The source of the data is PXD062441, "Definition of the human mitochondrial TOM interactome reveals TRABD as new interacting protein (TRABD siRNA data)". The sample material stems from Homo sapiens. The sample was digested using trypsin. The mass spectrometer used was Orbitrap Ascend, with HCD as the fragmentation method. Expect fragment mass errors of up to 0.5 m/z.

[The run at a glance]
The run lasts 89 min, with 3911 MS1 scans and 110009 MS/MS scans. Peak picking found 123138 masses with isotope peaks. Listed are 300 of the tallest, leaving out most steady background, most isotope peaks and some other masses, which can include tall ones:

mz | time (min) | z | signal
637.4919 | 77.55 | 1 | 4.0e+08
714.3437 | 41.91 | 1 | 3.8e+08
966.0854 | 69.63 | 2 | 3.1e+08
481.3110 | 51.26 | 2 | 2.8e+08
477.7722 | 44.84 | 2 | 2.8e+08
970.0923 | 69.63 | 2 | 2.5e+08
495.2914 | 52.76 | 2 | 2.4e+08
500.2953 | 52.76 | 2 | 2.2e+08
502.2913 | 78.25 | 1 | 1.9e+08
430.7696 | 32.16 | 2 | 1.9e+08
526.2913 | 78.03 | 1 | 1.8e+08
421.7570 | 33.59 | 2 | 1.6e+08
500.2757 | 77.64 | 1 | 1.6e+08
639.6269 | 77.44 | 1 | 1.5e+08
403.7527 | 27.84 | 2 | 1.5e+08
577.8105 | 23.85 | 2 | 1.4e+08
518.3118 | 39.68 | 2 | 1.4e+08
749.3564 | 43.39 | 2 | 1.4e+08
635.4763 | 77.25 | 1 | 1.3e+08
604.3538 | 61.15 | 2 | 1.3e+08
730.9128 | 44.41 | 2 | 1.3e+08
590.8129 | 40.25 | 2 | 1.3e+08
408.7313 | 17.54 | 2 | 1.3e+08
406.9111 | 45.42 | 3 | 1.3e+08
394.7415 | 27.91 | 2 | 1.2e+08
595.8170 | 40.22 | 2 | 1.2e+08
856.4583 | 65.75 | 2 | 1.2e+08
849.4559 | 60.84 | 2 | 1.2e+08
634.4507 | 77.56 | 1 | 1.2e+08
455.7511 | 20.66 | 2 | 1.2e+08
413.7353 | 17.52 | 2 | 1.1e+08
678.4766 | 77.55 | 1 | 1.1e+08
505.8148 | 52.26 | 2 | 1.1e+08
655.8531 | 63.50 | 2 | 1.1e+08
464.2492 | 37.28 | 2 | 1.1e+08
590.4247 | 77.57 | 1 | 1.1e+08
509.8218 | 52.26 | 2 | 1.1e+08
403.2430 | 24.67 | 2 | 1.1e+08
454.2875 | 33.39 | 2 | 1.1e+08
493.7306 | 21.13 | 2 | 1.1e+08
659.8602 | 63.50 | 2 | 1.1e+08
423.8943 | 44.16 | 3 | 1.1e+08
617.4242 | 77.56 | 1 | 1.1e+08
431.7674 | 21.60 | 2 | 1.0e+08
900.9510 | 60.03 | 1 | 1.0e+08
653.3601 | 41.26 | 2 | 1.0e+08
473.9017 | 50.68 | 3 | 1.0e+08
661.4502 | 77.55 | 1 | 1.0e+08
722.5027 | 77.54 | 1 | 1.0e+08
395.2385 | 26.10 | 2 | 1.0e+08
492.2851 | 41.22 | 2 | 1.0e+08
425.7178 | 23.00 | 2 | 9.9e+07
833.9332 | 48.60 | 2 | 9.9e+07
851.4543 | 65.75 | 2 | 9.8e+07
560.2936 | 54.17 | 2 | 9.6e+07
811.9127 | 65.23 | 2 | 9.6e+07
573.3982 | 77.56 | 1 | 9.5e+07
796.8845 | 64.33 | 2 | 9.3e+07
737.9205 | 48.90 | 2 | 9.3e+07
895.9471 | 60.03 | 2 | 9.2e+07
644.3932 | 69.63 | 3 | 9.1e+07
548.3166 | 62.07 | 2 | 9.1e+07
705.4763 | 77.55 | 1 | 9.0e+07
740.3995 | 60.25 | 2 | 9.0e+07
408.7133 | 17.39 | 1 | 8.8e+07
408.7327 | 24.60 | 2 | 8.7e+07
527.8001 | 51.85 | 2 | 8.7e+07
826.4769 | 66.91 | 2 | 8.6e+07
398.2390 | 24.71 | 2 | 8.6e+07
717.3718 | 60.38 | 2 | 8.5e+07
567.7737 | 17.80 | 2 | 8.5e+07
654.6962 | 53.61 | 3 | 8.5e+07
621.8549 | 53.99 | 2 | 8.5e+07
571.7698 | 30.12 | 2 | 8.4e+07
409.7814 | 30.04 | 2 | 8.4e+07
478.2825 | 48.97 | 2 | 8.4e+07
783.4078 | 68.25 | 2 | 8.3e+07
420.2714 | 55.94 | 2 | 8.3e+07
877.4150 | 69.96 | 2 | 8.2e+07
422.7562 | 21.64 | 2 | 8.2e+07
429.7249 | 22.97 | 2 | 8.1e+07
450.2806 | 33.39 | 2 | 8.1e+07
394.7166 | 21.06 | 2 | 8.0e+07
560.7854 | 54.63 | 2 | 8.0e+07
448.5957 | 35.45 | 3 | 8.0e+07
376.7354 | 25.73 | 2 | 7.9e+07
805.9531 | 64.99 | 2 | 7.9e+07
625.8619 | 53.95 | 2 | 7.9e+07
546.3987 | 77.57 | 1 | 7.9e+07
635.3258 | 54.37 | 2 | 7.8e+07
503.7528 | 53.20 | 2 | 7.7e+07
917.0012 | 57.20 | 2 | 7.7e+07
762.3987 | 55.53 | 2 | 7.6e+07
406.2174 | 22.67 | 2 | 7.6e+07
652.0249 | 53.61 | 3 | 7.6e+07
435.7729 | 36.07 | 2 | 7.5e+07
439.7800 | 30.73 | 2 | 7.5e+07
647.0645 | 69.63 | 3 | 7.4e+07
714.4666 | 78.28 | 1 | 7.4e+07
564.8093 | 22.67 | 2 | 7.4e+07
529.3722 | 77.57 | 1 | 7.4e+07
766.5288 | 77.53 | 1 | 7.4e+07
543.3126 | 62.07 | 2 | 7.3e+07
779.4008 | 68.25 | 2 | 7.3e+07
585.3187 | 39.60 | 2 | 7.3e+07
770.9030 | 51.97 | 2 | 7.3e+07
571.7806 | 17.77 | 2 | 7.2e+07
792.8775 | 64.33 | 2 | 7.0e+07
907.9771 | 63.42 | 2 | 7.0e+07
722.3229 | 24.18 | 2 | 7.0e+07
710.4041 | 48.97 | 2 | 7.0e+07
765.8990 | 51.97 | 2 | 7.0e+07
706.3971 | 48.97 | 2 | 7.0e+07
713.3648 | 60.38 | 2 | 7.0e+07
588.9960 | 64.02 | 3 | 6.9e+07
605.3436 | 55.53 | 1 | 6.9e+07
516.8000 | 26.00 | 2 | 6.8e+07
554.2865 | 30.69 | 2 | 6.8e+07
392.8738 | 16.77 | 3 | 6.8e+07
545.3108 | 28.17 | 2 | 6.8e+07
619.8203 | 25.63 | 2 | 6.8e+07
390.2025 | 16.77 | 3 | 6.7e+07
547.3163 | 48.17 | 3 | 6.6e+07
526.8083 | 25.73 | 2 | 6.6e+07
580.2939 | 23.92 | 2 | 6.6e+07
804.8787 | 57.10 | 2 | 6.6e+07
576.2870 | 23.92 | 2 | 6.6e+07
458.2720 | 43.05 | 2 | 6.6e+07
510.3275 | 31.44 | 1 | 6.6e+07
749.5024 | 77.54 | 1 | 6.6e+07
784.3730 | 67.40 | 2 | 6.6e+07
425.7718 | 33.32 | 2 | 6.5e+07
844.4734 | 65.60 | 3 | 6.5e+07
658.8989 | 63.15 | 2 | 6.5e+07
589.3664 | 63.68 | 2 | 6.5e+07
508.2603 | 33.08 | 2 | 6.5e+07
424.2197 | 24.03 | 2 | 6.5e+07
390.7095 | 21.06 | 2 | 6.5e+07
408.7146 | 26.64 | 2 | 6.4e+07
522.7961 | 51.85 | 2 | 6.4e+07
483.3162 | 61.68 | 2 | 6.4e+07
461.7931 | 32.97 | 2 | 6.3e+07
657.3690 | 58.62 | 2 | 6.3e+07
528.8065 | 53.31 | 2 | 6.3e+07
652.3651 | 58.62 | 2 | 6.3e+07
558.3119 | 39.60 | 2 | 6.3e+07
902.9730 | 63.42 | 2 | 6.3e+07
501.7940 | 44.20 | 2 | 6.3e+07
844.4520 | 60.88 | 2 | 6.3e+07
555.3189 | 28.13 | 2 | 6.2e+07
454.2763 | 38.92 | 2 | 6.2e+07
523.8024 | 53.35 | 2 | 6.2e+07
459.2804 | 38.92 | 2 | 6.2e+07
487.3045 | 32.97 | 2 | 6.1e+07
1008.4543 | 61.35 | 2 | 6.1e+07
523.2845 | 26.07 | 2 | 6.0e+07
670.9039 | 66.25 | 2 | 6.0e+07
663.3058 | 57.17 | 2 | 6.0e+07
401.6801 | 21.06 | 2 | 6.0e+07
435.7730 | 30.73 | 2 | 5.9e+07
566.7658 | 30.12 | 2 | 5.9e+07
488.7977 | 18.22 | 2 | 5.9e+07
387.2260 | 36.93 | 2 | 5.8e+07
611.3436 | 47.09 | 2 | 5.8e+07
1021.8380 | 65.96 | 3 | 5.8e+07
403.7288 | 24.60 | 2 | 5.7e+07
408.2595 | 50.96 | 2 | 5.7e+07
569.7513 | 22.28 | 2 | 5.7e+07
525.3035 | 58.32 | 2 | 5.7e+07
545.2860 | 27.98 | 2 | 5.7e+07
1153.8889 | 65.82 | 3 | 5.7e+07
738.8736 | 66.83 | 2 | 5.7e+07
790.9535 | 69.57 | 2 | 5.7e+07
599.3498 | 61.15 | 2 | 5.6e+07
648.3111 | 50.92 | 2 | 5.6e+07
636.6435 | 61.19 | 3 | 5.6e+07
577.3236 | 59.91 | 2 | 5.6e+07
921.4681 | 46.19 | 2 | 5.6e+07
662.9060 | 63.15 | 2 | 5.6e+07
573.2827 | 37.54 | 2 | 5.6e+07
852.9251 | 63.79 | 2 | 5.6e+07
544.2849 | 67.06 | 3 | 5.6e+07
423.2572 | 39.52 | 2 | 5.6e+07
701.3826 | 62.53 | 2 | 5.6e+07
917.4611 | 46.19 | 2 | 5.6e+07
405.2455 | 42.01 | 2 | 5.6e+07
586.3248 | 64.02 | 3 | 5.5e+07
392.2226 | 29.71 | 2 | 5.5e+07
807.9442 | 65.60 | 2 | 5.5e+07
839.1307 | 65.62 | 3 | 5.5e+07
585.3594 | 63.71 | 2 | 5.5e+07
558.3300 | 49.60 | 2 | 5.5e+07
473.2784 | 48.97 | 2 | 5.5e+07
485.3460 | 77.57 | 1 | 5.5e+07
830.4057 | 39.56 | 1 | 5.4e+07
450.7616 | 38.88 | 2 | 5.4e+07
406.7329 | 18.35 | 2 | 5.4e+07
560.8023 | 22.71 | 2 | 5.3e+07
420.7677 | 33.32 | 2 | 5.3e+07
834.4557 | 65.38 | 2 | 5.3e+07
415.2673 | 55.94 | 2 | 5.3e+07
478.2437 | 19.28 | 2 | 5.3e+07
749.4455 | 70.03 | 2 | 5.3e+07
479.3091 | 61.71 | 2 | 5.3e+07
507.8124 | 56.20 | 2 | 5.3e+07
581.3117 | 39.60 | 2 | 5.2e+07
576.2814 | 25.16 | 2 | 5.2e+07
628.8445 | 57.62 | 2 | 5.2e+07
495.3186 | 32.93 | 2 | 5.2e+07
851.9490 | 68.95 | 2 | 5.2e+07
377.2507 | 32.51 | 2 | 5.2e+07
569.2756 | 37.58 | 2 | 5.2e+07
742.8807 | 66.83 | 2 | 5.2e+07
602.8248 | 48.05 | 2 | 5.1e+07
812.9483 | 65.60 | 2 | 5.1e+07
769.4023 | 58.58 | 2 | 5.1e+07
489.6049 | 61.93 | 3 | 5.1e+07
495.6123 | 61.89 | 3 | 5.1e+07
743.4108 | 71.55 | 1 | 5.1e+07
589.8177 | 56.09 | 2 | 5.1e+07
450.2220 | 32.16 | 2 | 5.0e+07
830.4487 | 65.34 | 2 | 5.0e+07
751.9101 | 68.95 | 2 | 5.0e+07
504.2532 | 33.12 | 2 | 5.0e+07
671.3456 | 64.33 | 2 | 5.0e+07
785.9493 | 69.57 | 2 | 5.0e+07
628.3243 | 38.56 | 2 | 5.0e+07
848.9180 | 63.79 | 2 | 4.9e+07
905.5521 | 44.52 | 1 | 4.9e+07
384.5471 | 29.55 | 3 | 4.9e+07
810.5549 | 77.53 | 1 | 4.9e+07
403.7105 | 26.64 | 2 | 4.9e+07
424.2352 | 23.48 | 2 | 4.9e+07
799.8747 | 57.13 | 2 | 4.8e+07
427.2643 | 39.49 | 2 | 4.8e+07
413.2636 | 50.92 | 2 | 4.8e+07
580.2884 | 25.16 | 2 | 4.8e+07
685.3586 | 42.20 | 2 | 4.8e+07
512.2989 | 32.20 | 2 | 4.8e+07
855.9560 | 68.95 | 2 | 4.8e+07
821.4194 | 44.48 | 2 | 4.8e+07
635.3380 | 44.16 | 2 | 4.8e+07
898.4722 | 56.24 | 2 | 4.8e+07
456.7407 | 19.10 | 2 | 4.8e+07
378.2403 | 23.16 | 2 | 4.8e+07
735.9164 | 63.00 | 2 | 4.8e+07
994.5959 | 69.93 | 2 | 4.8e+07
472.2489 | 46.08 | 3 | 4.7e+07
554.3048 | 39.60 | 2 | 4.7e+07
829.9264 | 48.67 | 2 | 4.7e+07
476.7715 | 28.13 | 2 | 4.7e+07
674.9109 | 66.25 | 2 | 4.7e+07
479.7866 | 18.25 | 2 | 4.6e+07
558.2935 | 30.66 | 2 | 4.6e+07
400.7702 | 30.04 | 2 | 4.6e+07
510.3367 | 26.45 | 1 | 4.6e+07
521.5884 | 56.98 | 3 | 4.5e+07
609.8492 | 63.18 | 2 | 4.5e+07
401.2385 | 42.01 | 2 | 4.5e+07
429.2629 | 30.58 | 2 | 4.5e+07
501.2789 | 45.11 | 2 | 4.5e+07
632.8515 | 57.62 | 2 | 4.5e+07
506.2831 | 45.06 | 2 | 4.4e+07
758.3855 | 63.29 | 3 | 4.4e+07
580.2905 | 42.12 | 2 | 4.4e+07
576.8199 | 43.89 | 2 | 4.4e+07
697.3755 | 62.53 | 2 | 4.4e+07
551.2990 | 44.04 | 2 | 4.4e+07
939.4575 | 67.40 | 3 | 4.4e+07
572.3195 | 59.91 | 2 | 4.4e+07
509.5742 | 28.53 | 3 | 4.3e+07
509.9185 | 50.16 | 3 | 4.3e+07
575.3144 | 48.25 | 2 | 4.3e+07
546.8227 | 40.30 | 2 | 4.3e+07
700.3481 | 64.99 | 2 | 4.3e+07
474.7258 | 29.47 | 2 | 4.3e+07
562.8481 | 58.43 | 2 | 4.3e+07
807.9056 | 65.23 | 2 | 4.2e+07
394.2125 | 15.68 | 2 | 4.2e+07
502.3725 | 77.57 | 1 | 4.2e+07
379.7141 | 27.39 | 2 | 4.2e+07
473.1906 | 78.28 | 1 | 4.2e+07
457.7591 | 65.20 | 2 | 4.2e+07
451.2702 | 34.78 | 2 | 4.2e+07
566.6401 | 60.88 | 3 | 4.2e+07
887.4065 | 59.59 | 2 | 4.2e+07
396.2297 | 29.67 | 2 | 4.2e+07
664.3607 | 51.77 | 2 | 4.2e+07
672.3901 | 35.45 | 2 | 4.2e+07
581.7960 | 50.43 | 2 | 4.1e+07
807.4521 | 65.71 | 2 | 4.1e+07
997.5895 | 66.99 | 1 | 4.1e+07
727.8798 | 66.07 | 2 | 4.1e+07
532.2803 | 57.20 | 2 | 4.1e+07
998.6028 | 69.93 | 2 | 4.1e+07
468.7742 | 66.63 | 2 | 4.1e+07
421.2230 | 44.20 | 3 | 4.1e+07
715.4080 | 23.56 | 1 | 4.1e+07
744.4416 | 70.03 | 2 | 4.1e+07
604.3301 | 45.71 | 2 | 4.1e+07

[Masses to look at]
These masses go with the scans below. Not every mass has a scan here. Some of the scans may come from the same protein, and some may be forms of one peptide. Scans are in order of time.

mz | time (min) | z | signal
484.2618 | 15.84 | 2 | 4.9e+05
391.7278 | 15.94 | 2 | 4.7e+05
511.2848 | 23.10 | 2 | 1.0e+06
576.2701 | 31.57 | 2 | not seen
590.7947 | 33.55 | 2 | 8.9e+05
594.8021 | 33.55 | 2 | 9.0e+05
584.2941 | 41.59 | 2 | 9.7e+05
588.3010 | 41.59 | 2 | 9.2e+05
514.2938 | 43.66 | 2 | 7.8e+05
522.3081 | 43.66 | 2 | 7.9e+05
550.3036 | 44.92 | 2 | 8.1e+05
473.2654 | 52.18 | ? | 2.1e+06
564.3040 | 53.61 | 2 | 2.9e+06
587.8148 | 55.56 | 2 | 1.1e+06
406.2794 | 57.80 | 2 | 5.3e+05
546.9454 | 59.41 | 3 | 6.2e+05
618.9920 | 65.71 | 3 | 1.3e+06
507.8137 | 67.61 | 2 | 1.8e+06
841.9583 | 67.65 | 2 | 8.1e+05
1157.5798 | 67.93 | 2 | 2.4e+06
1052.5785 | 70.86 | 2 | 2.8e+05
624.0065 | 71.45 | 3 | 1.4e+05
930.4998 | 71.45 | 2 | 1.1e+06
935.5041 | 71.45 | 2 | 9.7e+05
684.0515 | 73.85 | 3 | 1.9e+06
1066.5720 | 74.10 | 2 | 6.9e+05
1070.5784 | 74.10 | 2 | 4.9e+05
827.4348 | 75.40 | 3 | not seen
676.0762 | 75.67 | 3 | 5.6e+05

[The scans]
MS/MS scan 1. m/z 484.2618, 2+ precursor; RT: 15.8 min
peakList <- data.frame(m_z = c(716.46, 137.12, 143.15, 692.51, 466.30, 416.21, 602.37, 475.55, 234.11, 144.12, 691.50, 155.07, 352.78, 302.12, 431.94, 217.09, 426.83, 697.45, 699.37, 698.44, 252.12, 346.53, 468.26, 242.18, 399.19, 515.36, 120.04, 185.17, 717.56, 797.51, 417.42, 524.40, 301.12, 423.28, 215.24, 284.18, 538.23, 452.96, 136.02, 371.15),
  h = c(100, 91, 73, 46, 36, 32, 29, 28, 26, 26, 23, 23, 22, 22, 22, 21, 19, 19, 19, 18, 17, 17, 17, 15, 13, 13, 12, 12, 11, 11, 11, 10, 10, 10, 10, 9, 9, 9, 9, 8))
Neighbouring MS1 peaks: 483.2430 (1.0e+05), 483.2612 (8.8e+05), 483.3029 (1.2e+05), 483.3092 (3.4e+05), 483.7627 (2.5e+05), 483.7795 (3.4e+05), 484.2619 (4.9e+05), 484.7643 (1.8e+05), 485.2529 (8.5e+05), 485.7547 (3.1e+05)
Putative peptide: DK[+8.0142]NSVNFK[+8.0142] (high)
What each peak is: 155.07 y1 +K[+8.0142]; 302.12 y2 +F; 416.21 y3 +N; 515.36 y4 +V; 602.37 y5 +S; 716.46 y6 +N; 426.83 y7^2 +K[+8.0142]; 252.12 b2 +DK[+8.0142]; 137.12 y1-H2O; 284.18 y2-H2O; 399.19 y3-NH3; 699.37 y6-NH3; 234.11 b2-H2O; 120.04 F immonium; 717.56 y6 13C

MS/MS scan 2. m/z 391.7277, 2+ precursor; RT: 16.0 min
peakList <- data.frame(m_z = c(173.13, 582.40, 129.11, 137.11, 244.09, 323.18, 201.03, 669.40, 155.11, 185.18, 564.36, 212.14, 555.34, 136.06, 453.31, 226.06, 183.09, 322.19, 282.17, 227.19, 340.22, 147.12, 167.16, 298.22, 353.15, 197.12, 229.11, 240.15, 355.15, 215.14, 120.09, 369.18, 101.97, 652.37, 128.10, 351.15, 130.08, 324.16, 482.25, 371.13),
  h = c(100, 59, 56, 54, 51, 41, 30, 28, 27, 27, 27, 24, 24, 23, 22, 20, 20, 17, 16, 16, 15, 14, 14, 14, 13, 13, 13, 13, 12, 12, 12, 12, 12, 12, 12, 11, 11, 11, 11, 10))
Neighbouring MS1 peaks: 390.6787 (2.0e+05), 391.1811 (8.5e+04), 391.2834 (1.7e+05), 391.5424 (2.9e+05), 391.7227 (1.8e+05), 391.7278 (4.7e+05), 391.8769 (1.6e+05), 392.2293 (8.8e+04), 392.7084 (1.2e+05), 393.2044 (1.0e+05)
Putative peptide: TVELQGK[+8.0142] (high)
What each peak is: 155.11 y1 +K[+8.0142]; 212.14 y2 +G; 340.22 y3 +Q; 453.31 y4 +L; 582.40 y5 +E; 201.03 b2 +TV; 137.11 y1-H2O; 322.19 y3-H2O; 323.18 y3-NH3; 564.36 y5-H2O; 183.09 b2-H2O; 173.13 a2

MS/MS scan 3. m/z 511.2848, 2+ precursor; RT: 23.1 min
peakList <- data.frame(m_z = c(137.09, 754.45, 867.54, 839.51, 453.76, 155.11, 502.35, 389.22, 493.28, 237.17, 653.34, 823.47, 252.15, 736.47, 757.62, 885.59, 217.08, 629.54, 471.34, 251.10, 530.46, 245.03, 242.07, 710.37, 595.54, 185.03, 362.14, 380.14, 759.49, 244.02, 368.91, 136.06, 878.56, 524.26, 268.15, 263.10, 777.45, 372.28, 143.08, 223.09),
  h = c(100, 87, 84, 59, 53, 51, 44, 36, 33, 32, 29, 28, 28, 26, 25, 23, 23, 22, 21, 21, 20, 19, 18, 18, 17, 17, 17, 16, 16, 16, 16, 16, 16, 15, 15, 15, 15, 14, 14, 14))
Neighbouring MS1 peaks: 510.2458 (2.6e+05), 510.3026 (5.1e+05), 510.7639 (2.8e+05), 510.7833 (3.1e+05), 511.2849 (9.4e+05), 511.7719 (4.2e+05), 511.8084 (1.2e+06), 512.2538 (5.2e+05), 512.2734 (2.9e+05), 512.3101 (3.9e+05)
Putative peptide: DELR[+10.0083]ETLK[+8.0142] (high)
What each peak is: 155.11 y1 +K[+8.0142]; 268.15 y2 +L; 777.45 y6; 389.22 y6^2; 453.76 y7^2 +E; 245.03 b2 +DE; 524.26 b4 +LR[+10.0083]; 653.34 b5 +E; 754.45 b6 +T; 867.54 b7 +L; 137.09 y1-H2O; 759.49 y6-H2O; 736.47 b6-H2O; 217.08 a2; 502.35 parent-H2O^2

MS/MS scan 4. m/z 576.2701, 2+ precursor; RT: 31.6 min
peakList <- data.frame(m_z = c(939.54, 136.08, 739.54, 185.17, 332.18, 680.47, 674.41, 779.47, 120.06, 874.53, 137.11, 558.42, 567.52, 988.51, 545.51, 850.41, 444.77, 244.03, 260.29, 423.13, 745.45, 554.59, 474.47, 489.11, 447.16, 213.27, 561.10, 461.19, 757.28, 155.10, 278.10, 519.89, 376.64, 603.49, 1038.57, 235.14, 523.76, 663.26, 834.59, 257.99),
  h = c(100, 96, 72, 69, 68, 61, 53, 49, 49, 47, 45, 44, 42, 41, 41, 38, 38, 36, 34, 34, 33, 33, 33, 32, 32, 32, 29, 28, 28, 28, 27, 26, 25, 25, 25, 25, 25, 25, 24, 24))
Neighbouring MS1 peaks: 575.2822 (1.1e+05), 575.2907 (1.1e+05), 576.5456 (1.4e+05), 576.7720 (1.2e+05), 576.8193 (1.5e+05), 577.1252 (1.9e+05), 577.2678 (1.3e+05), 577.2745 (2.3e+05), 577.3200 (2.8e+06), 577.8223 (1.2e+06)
Putative peptide: YNEAQVDFR[+10.0083] (high)
What each peak is: 185.17 y1 +R[+10.0083]; 332.18 y2 +F; 447.16 y3 +D; 674.41 y5 +QV; 745.45 y6 +A; 874.53 y7 +E; 988.51 y8 +N; 278.10 b2 +YN; 461.19 b4-NH3; 567.52 parent-H2O^2; 120.06 F immonium

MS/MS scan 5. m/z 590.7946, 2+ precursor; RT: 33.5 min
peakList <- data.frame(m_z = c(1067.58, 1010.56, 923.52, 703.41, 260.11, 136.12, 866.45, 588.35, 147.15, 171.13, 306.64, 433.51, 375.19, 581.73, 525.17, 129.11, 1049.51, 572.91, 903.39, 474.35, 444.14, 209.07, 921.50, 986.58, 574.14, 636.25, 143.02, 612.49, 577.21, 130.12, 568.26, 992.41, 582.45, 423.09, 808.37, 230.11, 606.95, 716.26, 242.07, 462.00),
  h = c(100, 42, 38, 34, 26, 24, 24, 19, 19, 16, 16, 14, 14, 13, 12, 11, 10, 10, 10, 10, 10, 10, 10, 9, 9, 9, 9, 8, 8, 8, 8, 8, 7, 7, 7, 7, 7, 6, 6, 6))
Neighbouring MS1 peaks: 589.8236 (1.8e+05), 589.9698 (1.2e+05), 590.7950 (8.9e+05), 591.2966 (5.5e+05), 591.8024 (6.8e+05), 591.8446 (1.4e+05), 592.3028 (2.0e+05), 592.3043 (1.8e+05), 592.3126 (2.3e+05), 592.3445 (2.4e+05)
Putative peptide: IGSGYDNVDIK (high)
What each peak is: 147.15 y1 +K; 260.11 y2 +I; 375.19 y3 +D; 474.35 y4 +V; 588.35 y5 +N; 703.41 y6 +D; 866.45 y7 +Y; 923.52 y8 +G; 1010.56 y9 +S; 1067.58 y10 +G; 171.13 b2 +IG; 921.50 b9; 129.11 y1-H2O; 992.41 y9-H2O; 1049.51 y10-H2O; 903.39 b9-H2O; 143.02 a2; 230.11 a3; 581.73 parent-H2O^2; 136.12 Y immonium

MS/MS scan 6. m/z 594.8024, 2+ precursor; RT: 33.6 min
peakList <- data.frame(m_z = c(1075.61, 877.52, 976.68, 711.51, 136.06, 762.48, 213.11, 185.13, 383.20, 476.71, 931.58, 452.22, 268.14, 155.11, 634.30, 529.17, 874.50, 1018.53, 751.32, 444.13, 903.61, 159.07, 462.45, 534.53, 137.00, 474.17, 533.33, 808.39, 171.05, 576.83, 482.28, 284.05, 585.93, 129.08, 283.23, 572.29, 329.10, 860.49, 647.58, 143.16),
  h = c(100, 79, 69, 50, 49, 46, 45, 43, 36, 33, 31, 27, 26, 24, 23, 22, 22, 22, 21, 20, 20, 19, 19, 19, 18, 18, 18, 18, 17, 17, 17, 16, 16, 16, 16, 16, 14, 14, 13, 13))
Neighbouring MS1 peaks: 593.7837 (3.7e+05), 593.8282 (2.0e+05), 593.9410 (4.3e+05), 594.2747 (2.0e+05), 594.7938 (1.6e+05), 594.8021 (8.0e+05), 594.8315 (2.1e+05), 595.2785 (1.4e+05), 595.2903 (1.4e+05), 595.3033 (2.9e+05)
Against scan 5, this peptide measures about 8.02 Da heavier. Recurring here: that scan's b2. Moved by the same mass: scan 5's y1 to 155.11, y2 to 268.14, y3 to 383.20, y4 to 482.28, y6 to 711.51.
Putative peptide: IGSGYDNVDIK[+8.0142] (high)
What each peak is: 155.11 y1 +K[+8.0142]; 268.14 y2 +I; 383.20 y3 +D; 482.28 y4 +V; 711.51 y6 +DN; 874.50 y7 +Y; 931.58 y8 +G; 1018.53 y9 +S; 1075.61 y10 +G; 171.05 b2 +IG; 143.16 a2; 585.93 parent-H2O^2; 136.06 Y immonium

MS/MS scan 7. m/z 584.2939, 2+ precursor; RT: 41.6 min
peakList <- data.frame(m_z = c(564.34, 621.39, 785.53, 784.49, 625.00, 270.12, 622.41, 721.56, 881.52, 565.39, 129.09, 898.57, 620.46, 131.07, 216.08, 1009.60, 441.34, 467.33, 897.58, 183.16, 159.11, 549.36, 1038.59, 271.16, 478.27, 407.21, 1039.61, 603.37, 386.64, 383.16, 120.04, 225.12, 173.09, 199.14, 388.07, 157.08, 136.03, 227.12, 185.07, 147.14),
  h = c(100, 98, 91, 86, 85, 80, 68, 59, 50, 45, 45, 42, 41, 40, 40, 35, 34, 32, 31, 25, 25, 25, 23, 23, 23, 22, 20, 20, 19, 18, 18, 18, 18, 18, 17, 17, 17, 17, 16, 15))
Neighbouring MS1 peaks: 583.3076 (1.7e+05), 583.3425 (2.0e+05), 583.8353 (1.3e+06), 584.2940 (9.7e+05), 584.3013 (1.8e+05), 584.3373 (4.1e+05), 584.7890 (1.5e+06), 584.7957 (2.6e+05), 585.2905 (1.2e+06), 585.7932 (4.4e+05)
Putative peptide: SAGAC[+57.0215]TAAAFLK (high)
What each peak is: 147.14 y1 +K; 407.21 y3 +FL; 478.27 y4 +A; 549.36 y5 +A; 620.46 y6 +A; 721.56 y7 +T; 881.52 y8 +C[+57.0215]; 441.34 y8^2; 1009.60 y10 +GA; 159.11 b2 +SA; 216.08 b3 +G; 129.09 y1-H2O; 603.37 y6-NH3; 199.14 b3-NH3; 131.07 a2; 120.04 F immonium

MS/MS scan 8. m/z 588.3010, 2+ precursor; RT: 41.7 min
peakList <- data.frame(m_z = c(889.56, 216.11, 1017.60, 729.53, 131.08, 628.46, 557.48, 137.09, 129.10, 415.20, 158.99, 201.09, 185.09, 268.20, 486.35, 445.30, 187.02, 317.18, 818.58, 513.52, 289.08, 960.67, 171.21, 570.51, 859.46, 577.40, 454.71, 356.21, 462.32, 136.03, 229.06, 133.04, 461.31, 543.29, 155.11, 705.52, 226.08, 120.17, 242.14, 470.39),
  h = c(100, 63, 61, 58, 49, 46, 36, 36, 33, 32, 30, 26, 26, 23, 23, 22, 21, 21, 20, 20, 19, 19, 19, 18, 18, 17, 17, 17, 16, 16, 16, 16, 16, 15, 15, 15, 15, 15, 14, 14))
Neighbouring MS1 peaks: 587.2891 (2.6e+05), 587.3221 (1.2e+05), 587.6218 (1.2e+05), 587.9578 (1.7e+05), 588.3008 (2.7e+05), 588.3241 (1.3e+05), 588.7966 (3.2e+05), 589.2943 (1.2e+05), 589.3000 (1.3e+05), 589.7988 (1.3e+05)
Compared with scan 7, the neutral mass is about 8.01 Da heavier. Recurring here: that scan's b2 and b3. Shifted by that mass: scan 7's y1 to 155.11, y3 to 415.20, y4 to 486.35, y5 to 557.48, y6 to 628.46.
Putative peptide: SAGAC[+57.0215]TAAAFLK[+8.0142] (high)
What each peak is: 155.11 y1 +K[+8.0142]; 268.20 y2 +L; 415.20 y3 +F; 486.35 y4 +A; 557.48 y5 +A; 628.46 y6 +A; 729.53 y7 +T; 889.56 y8 +C[+57.0215]; 445.30 y8^2; 960.67 y9 +A; 1017.60 y10 +G; 158.99 b2 +SA; 216.11 b3 +G; 137.09 y1-H2O; 131.08 a2; 120.17 F immonium

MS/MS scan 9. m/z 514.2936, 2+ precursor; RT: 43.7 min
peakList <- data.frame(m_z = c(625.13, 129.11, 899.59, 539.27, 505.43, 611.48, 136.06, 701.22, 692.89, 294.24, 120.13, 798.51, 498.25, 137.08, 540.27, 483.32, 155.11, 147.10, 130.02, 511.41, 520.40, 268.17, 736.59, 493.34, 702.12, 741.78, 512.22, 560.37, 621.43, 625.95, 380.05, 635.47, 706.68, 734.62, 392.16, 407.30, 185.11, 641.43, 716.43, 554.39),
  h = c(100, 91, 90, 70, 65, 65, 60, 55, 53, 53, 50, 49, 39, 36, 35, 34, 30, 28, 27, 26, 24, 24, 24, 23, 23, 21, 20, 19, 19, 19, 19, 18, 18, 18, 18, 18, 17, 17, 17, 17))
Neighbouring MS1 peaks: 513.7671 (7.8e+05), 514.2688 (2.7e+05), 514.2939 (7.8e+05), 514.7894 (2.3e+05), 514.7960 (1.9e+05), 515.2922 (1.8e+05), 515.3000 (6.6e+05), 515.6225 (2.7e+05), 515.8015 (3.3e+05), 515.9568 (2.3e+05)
Putative peptide: KTYDLLFK (high)
What each peak is: 147.10 y1 +K; 294.24 y2 +F; 407.30 y3 +L; 520.40 y4 +L; 635.47 y5 +D; 798.51 y6 +Y; 899.59 y7 +T; 621.43 b5; 129.11 y1-H2O; 716.43 b6-H2O; 505.43 parent-H2O^2; 120.13 F immonium; 136.06 Y immonium

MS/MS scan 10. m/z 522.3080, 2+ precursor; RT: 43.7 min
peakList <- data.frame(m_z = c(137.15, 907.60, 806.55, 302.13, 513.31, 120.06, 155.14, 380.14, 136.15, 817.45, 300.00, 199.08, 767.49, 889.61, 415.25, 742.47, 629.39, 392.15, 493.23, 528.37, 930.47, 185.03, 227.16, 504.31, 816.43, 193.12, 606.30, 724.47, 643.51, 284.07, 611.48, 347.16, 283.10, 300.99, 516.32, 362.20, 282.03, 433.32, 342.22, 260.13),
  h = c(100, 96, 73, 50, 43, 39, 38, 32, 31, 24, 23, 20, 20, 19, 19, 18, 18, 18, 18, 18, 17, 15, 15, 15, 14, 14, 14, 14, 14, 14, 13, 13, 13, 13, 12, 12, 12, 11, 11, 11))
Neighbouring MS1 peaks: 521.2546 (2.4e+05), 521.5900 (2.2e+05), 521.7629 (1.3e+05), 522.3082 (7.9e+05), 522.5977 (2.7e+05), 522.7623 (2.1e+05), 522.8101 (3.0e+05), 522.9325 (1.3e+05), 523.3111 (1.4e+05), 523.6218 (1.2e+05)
Putative peptide: K[+8.0142]TYDLLFK[+8.0142] (high)
What each peak is: 155.14 y1 +K[+8.0142]; 302.13 y2 +F; 415.25 y3 +L; 528.37 y4 +L; 643.51 y5 +D; 806.55 y6 +Y; 907.60 y7 +T; 516.32 b4; 629.39 b5 +L; 742.47 b6 +L; 889.61 b7 +F; 137.15 y1-H2O; 611.48 b5-H2O; 724.47 b6-H2O; 513.31 parent-H2O^2; 120.06 F immonium; 136.15 Y immonium

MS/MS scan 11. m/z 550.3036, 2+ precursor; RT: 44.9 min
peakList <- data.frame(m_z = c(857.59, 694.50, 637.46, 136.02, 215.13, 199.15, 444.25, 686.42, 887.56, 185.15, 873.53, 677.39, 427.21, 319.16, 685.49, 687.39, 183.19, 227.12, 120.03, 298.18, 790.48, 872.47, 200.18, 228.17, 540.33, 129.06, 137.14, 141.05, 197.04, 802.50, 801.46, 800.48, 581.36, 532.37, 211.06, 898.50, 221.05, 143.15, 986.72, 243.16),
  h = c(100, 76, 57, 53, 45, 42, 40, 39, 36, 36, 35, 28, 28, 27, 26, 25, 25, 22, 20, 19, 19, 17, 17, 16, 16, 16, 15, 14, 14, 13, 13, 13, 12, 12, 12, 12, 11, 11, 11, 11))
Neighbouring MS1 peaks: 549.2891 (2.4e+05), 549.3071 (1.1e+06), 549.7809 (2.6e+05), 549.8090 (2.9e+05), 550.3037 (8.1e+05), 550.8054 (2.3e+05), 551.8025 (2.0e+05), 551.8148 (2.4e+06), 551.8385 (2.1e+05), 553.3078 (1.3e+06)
Putative peptide: EIYGPILER[+10.0083] (high)
What each peak is: 185.15 y1 +R[+10.0083]; 427.21 y3 +LE; 540.33 y4 +I; 637.46 y5 +P; 319.16 y5^2; 694.50 y6 +G; 857.59 y7 +Y; 243.16 b2 +EI; 677.39 y6-NH3; 215.13 a2; 532.37 a5; 136.02 Y immonium

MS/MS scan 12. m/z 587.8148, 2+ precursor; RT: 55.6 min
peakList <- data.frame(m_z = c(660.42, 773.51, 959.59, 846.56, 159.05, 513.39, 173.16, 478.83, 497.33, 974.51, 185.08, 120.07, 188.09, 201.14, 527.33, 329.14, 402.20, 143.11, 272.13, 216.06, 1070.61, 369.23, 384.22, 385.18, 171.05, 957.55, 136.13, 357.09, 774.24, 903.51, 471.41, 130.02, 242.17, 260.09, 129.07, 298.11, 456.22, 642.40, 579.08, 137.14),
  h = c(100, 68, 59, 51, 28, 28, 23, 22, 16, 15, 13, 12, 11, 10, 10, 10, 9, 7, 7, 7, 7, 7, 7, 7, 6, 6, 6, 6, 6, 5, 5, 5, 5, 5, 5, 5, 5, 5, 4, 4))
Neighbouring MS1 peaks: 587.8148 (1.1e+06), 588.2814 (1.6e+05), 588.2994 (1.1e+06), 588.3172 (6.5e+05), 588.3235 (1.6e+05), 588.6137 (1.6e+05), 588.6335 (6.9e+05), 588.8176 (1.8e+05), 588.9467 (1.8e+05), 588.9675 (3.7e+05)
Putative peptide: NTWLYQALR[+10.0083] (high)
What each peak is: 185.08 y1 +R[+10.0083]; 298.11 y2 +L; 369.23 y3 +A; 497.33 y4 +Q; 660.42 y5 +Y; 773.51 y6 +L; 959.59 y7 +W; 216.06 b2 +NT; 402.20 b3 +W; 642.40 y5-H2O; 384.22 b3-H2O; 188.09 a2; 136.13 Y immonium; 159.05 W immonium

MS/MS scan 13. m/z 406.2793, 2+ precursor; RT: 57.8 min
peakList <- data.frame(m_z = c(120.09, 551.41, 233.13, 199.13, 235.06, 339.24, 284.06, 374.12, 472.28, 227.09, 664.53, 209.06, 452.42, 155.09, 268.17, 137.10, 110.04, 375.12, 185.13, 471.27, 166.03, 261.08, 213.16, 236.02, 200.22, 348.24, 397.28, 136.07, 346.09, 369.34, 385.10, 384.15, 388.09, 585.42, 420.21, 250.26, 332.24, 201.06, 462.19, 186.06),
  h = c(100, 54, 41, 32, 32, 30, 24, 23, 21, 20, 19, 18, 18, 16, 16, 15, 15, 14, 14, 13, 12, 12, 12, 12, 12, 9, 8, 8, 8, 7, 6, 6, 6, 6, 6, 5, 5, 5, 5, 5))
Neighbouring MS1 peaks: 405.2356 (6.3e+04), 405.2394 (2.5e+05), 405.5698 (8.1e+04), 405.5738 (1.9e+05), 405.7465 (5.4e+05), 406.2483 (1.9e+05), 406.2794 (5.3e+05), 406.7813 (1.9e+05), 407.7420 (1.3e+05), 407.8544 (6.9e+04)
Putative peptide: FLVIALK[+8.0142] (high)
What each peak is: 155.09 y1 +K[+8.0142]; 268.17 y2 +L; 339.24 y3 +A; 452.42 y4 +I; 551.41 y5 +V; 664.53 y6 +L; 261.08 b2 +FL; 137.10 y1-H2O; 250.26 y2-H2O; 233.13 a2; 332.24 a3; 397.28 parent-H2O^2

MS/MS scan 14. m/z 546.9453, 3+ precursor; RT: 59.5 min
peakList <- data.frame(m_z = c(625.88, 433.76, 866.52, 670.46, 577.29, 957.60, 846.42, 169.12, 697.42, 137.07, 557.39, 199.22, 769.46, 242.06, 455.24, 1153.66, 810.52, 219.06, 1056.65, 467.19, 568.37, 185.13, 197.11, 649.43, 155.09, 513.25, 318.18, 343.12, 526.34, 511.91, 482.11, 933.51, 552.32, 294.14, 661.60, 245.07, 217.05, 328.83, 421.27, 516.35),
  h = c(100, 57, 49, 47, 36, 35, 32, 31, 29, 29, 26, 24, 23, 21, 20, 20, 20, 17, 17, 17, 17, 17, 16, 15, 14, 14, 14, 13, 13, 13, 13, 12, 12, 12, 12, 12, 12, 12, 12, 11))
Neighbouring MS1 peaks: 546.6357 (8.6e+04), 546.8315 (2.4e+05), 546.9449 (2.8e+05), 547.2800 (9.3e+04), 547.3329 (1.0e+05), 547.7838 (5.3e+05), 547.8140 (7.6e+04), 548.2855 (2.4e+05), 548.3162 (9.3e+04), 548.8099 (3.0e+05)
Putative peptide: GSDEPPVFLEIHYK[+8.0142] (high)
What each peak is: 155.09 y1 +K[+8.0142]; 318.18 y2 +Y; 455.24 y3 +H; 568.37 y4 +I; 697.42 y5 +E; 810.52 y6 +L; 957.60 y7 +F; 1056.65 y8 +V; 1153.66 y9 +P; 577.29 y9^2; 625.88 y10^2 +P; 661.60 b12^2; 137.07 y1-H2O; 242.06 b3-H2O

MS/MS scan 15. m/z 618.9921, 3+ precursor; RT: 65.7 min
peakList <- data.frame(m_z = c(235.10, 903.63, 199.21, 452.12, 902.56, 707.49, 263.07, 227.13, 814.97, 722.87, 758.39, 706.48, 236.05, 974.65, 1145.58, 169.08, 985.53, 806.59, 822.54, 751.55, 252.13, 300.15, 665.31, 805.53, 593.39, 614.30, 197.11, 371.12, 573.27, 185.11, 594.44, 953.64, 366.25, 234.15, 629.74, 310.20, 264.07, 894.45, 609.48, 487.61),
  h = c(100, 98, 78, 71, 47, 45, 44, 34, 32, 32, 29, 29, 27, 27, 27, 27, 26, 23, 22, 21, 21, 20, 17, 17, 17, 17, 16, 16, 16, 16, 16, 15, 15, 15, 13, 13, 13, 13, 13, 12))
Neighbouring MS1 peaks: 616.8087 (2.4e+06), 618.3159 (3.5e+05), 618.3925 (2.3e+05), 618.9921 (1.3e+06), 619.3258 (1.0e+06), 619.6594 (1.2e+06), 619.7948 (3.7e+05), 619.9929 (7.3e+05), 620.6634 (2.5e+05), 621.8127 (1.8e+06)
Putative peptide: LILADALC[+57.0215]YAHTFNPK[+8.0142] (high)
What each peak is: 252.13 y2 +PK[+8.0142]; 366.25 y3 +N; 614.30 y5 +TF; 751.55 y6 +H; 822.54 y7 +A; 985.53 y8 +Y; 1145.58 y9 +C[+57.0215]; 573.27 y9^2; 629.74 y10^2 +L; 665.31 y11^2 +A; 722.87 y12^2 +D; 758.39 y13^2 +A; 814.97 y14^2 +L; 227.13 b2 +LI; 234.15 y2-H2O; 805.53 y7-NH3; 199.21 a2

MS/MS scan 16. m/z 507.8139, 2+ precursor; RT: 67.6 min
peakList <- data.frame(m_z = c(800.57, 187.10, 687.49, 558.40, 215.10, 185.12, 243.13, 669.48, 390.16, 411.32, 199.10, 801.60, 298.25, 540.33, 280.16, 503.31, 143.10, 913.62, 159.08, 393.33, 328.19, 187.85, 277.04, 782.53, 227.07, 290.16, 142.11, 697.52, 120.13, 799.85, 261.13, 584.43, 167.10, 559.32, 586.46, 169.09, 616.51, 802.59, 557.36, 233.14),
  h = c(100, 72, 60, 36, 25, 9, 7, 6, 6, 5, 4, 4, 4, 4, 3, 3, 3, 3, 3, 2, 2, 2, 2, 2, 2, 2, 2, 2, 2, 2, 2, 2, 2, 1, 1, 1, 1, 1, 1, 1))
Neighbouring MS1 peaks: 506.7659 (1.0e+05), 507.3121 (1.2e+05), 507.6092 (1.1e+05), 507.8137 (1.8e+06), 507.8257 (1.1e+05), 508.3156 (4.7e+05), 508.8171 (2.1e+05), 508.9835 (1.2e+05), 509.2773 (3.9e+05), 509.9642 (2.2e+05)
Putative peptide: TLIEFLLR[+10.0083] (high)
What each peak is: 185.12 y1 +R[+10.0083]; 298.25 y2 +L; 411.32 y3 +L; 558.40 y4 +F; 687.49 y5 +E; 800.57 y6 +I; 913.62 y7 +L; 215.10 b2 +TL; 328.19 b3 +I; 393.33 y3-H2O; 540.33 y4-H2O; 669.48 y5-H2O; 782.53 y6-H2O; 187.10 a2; 120.13 F immonium; 559.32 y4 13C; 801.60 y6 13C

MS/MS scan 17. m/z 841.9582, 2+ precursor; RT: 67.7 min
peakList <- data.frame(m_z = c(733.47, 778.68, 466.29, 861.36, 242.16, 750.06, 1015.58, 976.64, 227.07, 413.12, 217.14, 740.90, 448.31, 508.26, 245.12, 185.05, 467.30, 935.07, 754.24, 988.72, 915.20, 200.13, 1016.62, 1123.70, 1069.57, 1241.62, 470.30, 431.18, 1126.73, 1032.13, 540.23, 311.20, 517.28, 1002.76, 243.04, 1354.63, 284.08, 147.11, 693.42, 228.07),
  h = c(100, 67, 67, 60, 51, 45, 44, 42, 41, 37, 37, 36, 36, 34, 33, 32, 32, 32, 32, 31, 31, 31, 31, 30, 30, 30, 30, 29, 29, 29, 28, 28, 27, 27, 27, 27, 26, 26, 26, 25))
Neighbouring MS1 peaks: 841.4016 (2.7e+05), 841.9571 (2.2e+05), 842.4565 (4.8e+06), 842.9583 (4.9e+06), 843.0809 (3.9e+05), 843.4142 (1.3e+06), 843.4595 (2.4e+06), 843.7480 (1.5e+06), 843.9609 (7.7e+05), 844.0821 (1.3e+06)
Putative peptide: LGLEFFDQPAVPLAR[+10.0083] (high)
What each peak is: 185.05 y1 +R[+10.0083]; 466.29 y4 +PLA; 733.47 y7 +PAV; 861.36 y8 +Q; 431.18 y8^2; 976.64 y9 +D; 1123.70 y10 +F; 284.08 b3 +LGL; 413.12 b4 +E; 448.31 y4-H2O

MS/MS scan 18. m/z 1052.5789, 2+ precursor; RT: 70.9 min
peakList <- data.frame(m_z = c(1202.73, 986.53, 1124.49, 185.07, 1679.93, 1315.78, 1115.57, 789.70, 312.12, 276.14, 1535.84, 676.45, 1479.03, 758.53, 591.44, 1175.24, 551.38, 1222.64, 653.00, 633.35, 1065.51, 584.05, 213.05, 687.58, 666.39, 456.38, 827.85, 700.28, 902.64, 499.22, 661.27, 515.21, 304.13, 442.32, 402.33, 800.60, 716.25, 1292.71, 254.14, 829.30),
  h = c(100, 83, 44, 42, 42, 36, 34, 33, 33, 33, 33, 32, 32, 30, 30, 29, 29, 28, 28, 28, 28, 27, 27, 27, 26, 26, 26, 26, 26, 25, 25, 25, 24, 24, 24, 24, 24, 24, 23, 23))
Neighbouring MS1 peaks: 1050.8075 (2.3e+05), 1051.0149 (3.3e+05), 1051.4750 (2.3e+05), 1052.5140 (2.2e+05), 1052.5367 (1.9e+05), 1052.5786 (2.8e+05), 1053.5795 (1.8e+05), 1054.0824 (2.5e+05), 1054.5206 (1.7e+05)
Putative peptide: VLVLGSGYISEPVLEYLSR[+10.0083] (high)
What each peak is: 185.07 y1 +R[+10.0083]; 986.53 y8; 1115.57 y9 +E; 1202.73 y10 +S; 1315.78 y11 +I; 1479.03 y12 +Y; 1535.84 y13 +G; 1679.93 y15 +GS; 213.05 b2 +VL; 312.12 b3 +V; 789.70 b8; 902.64 b9 +I; 254.14 y2-H2O; 551.38 b6-H2O

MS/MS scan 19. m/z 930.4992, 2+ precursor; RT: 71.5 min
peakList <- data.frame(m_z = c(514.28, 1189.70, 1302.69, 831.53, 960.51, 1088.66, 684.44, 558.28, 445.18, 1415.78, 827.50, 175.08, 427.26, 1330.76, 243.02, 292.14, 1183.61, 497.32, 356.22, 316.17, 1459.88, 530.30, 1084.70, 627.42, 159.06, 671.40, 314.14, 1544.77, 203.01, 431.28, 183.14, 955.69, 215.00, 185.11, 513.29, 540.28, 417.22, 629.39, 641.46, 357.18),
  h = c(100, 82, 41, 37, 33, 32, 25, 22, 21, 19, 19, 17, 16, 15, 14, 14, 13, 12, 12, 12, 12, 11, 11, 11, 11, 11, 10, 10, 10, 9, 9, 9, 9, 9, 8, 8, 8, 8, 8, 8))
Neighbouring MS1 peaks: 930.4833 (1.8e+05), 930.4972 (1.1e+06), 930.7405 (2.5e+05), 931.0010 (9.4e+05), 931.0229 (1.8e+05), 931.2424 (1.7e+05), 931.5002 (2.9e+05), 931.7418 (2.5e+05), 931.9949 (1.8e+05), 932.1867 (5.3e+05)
Putative peptide: MALELLTQEFGIPIER (high)
What each peak is: 417.22 y3 +IER; 514.28 y4 +P; 627.42 y5 +I; 684.44 y6 +G; 831.53 y7 +F; 960.51 y8 +E; 1088.66 y9 +Q; 1189.70 y10 +T; 1302.69 y11 +L; 1415.78 y12 +L; 1544.77 y13 +E; 203.01 b2 +MA; 316.17 b3 +L; 445.18 b4 +E; 558.28 b5 +L; 671.40 b6 +L; 497.32 y4-NH3; 185.11 b2-H2O; 427.26 b4-H2O; 540.28 b5-H2O; 530.30 a5; 175.08 y1 or a2

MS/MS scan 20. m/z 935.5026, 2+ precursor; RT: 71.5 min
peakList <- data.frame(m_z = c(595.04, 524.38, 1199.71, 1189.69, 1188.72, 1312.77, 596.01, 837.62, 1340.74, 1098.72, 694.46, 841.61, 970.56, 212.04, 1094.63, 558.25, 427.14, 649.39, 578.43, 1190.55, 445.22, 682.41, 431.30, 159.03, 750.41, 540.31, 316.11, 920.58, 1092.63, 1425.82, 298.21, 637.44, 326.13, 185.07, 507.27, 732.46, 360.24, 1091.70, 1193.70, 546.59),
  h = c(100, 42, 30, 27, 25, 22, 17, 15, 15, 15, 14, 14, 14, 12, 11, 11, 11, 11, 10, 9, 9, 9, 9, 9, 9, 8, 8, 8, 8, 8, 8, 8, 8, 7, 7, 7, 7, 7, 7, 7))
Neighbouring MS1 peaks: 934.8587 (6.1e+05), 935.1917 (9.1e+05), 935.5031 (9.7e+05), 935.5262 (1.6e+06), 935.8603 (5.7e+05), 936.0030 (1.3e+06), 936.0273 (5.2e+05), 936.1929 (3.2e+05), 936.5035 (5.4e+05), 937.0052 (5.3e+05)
Against scan 19, the neutral mass is about 10.01 Da heavier. The peaks in common include scan 19's b3, b4 and b5. Shifted by that mass: scan 19's y4 to 524.38, y5 to 637.44, y6 to 694.46, y7 to 841.61, y8 to 970.56.
Putative peptide: MALELLTQEFGIPIER[+10.0083] (high)
What each peak is: 524.38 y4; 637.44 y5 +I; 694.46 y6 +G; 841.61 y7 +F; 970.56 y8 +E; 1098.72 y9 +Q; 1199.71 y10 +T; 1312.77 y11 +L; 316.11 b3 +MAL; 445.22 b4 +E; 558.25 b5 +L; 507.27 y4-NH3; 298.21 b3-H2O; 540.31 b5-H2O; 427.14 b4-H2O or y3

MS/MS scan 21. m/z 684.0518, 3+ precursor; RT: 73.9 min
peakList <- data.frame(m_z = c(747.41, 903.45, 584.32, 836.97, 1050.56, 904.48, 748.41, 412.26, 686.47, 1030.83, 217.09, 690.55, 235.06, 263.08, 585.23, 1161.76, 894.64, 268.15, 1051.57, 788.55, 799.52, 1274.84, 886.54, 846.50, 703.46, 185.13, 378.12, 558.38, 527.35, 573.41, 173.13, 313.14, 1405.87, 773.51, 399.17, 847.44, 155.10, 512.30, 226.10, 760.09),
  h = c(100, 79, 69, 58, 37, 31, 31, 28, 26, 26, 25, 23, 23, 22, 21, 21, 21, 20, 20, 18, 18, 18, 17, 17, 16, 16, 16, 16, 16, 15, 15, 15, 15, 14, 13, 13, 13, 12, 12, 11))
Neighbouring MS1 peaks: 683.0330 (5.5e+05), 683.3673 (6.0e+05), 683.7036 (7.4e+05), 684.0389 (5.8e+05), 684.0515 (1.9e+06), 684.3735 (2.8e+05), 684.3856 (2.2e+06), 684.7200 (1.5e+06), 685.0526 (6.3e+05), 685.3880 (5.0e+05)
Putative peptide: FDDPGLMLMGFK[+8.0142]PLVLLK[+8.0142] (high)
What each peak is: 155.10 y1 +K[+8.0142]; 268.15 y2 +L; 690.55 y6; 1030.83 y9 +GFK[+8.0142]; 1161.76 y10 +M; 1274.84 y11 +L; 1405.87 y12 +M; 703.46 y12^2; 760.09 y13^2 +L; 788.55 y14^2 +G; 836.97 y15^2 +P; 558.38 y15^3; 894.64 y16^2 +D; 263.08 b2 +FD; 378.12 b3 +D; 235.06 a2

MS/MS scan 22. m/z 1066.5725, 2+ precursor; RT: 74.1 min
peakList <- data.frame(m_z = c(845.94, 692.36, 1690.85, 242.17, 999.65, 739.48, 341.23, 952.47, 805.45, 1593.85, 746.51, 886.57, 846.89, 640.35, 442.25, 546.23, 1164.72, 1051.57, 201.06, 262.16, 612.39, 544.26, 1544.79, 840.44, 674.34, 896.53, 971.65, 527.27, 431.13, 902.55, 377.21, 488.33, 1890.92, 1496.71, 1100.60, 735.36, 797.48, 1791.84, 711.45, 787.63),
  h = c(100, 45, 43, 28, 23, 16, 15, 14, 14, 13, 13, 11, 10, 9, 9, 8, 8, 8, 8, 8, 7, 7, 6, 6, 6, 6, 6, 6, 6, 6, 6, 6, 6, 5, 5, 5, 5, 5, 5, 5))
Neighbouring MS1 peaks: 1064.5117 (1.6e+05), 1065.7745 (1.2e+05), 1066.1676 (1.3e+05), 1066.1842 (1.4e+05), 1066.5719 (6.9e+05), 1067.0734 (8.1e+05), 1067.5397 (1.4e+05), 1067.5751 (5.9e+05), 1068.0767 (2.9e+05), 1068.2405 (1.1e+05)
Putative peptide: IQVTPPGFQLVFLPFADDK (high)
What each peak is: 262.16 y2 +DK; 377.21 y3 +D; 692.36 y6 +PFA; 805.45 y7 +L; 952.47 y8 +F; 1051.57 y9 +V; 1164.72 y10 +L; 1496.71 y13 +GFQ; 1593.85 y14 +P; 797.48 y14^2; 1690.85 y15 +P; 845.94 y15^2; 1791.84 y16 +T; 896.53 y16^2; 1890.92 y17 +V; 242.17 b2 +IQ; 341.23 b3 +V; 442.25 b4 +T; 840.44 b8; 431.13 y4-NH3; 674.34 y6-H2O; 711.45 y12-H2O^2

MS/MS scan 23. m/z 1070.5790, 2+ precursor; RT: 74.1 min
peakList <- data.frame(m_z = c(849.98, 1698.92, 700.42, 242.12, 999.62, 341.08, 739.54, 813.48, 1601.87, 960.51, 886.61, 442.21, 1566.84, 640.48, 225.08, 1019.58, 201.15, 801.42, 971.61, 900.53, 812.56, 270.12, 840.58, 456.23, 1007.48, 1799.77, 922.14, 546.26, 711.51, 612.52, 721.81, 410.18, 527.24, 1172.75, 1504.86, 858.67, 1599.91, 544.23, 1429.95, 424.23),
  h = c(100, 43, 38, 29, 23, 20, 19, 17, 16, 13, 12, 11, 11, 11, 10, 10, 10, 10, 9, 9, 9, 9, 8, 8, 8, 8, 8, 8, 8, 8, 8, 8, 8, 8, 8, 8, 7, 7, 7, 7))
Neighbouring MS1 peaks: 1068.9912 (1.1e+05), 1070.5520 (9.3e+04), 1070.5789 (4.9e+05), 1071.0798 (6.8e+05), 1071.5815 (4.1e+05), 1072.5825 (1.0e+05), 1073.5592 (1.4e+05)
Against scan 22, this peptide measures about 8.01 Da heavier. Recurring here: that scan's b2, b3, b4 and b8. Moved by the same mass: that scan's y2 to 270.12, y6 to 700.42, y7 to 813.48, y8 to 960.51, y10 to 1172.75.
Putative peptide: IQVTPPGFQLVFLPFADDK[+8.0142] (high)
What each peak is: 270.12 y2 +DK[+8.0142]; 456.23 y4 +AD; 700.42 y6 +PF; 813.48 y7 +L; 960.51 y8 +F; 1172.75 y10 +LV; 1504.86 y13 +GFQ; 1601.87 y14 +P; 801.42 y14^2; 1698.92 y15 +P; 849.98 y15^2; 900.53 y16^2 +T; 242.12 b2 +IQ; 341.08 b3 +V; 442.21 b4 +T; 840.58 b8; 1429.95 y12-H2O; 225.08 b2-NH3; 424.23 b4-H2O; 812.56 a8

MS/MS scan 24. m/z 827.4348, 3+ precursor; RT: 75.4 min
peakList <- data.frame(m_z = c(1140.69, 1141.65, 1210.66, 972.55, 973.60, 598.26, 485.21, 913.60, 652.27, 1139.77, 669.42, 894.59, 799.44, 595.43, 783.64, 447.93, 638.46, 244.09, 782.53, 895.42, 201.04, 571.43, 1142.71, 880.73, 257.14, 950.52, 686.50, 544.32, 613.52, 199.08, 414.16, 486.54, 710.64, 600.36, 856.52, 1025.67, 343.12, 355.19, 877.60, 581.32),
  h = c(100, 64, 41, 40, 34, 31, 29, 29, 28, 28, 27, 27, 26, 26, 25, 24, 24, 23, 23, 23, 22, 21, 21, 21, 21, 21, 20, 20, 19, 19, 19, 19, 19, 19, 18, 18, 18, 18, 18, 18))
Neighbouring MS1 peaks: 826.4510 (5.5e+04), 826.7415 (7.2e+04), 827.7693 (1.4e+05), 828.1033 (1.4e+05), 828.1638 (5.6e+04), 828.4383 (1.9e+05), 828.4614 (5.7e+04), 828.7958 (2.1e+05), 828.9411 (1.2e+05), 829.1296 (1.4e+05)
Putative peptide: [+57.0215]-NLEALALDLMEPEQAVDLTLPK (low); else NLE[+57.0215]ALALDLMEPEQAVDLTLPK (very low)
These differ only in where the modification sits.
What each peak is, taking the likeliest candidate: 244.09 y2 +PK; 571.43 y5 +LTL; 686.50 y6 +D; 856.52 y8 +AV; 1210.66 y11 +PEQ; 414.16 b3 +[+57.0215]-NLE; 485.21 b4 +A; 598.26 b5 +L; 669.42 b6 +A; 782.53 b7 +L; 783.64 y14-H2O^2; 581.32 b5-NH3; 652.27 b6-NH3; 257.14 a2

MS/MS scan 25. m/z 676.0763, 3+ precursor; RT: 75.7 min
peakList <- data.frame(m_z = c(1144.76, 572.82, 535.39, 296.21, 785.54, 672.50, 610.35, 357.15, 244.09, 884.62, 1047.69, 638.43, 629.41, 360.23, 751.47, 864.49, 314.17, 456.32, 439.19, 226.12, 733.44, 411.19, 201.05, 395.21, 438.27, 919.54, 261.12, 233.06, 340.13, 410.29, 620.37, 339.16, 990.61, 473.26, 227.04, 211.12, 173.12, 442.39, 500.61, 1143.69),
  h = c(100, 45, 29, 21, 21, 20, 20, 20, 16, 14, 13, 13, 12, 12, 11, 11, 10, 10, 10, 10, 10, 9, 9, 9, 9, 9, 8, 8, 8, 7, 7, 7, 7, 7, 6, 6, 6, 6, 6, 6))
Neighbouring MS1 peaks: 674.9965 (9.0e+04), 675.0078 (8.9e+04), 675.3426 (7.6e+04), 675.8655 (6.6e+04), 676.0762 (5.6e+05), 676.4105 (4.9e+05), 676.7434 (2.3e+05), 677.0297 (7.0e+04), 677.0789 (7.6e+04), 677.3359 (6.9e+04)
Putative peptide: QDLVISLLPYVLHPLVAK[+8.0142] (high)
What each peak is: 535.39 y5; 672.50 y6 +H; 785.54 y7 +L; 884.62 y8 +V; 1047.69 y9 +Y; 1144.76 y10 +P; 572.82 y10^2; 629.41 y11^2 +L; 244.09 b2 +QD; 357.15 b3 +L; 456.32 b4 +V; 620.37 y11-H2O^2; 339.16 b3-H2O; 340.13 b3-NH3; 439.19 b4-NH3; 638.43 b6-H2O; 751.47 b7-H2O; 864.49 b8-H2O; 226.12 y2 or b2-H2O; 438.27 y4 or b4-H2O

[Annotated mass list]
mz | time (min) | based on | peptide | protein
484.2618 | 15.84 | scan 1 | DK[+8.0142]NSVNFK[+8.0142] | XRCC6
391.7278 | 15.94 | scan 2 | TVELQGK[+8.0142] | RAB10
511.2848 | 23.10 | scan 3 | DELR[+10.0083]ETLK[+8.0142] | AARS1
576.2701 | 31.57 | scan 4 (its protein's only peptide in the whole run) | YNEAQVDFR[+10.0083] | STX3 (rests on one peptide)
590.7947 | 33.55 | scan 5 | IGSGYDNVDIK | CTBP2
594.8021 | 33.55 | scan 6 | IGSGYDNVDIK[+8.0142] | CTBP2
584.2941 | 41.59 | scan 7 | SAGAC[+57.0215]TAAAFLK | LAP3
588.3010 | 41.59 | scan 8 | SAGAC[+57.0215]TAAAFLK[+8.0142] | LAP3
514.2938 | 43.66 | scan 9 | KTYDLLFK | RAB10
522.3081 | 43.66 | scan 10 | K[+8.0142]TYDLLFK[+8.0142] | RAB10
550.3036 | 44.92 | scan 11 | EIYGPILER[+10.0083] | AASS
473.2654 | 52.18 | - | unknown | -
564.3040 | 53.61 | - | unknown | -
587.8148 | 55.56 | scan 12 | NTWLYQALR[+10.0083] | CTBP2
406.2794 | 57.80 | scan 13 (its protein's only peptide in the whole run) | FLVIALK[+8.0142] | TNIK (or a close relative) (rests on one peptide)
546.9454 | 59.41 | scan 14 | GSDEPPVFLEIHYK[+8.0142] | LAP3
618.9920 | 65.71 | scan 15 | LILADALC[+57.0215]YAHTFNPK[+8.0142] | LAP3
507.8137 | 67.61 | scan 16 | TLIEFLLR[+10.0083] | LAP3
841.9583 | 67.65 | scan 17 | LGLEFFDQPAVPLAR[+10.0083] | MPG
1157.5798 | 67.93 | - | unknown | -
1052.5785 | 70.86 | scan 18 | VLVLGSGYISEPVLEYLSR[+10.0083] | AASS
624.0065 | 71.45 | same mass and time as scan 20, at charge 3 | MALELLTQEFGIPIER[+10.0083] | AARS1
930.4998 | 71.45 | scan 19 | MALELLTQEFGIPIER | AARS1
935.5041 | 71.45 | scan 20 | MALELLTQEFGIPIER[+10.0083] | AARS1
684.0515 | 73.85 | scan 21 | FDDPGLMLMGFK[+8.0142]PLVLLK[+8.0142] | XRCC6
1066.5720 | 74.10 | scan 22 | IQVTPPGFQLVFLPFADDK | XRCC6
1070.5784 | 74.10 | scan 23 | IQVTPPGFQLVFLPFADDK[+8.0142] | XRCC6
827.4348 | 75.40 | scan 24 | [+57.0215]-NLEALALDLMEPEQAVDLTLPK (uncertain) | XRCC6, if the peptide is right
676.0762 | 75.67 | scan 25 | QDLVISLLPYVLHPLVAK[+8.0142] | AASS

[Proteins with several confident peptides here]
- Scans 1, 21, 22 and 23: 3 peptides of X-ray repair cross-complementing protein 6 (XRCC6, P12956). These scans cover residues 93-100, 340-357 and 425-443 of its 609 residues. Scan 24 may belong here too.
- Scans 2, 9 and 10: 2 peptides of Ras-related protein Rab-10 (RAB10, P61026). These scans cover residues 4-11 and 50-56 of its 200 residues.
- Scans 3, 19 and 20: 2 peptides of Alanine--tRNA ligase, cytoplasmic (AARS1, P49588). These scans cover residues 117-132 and 813-820 of its 968 residues.
- Scans 5, 6 and 12: 2 peptides of C-terminal-binding protein 2 (CTBP2, P56545). These scans cover residues 104-114 and 149-157 of its 445 residues.
- Scans 7, 8, 14, 15 and 16: 4 peptides of Cytosol aminopeptidase (LAP3, P28838). These scans cover residues 254-267, 369-384, 458-469 and 506-513 of its 519 residues.
- Scans 11, 18 and 25: 3 peptides of Alpha-aminoadipic semialdehyde synthase, mitochondrial (AASS, Q9UDR5). These scans cover residues 483-501, 547-564 and 902-910 of its 926 residues.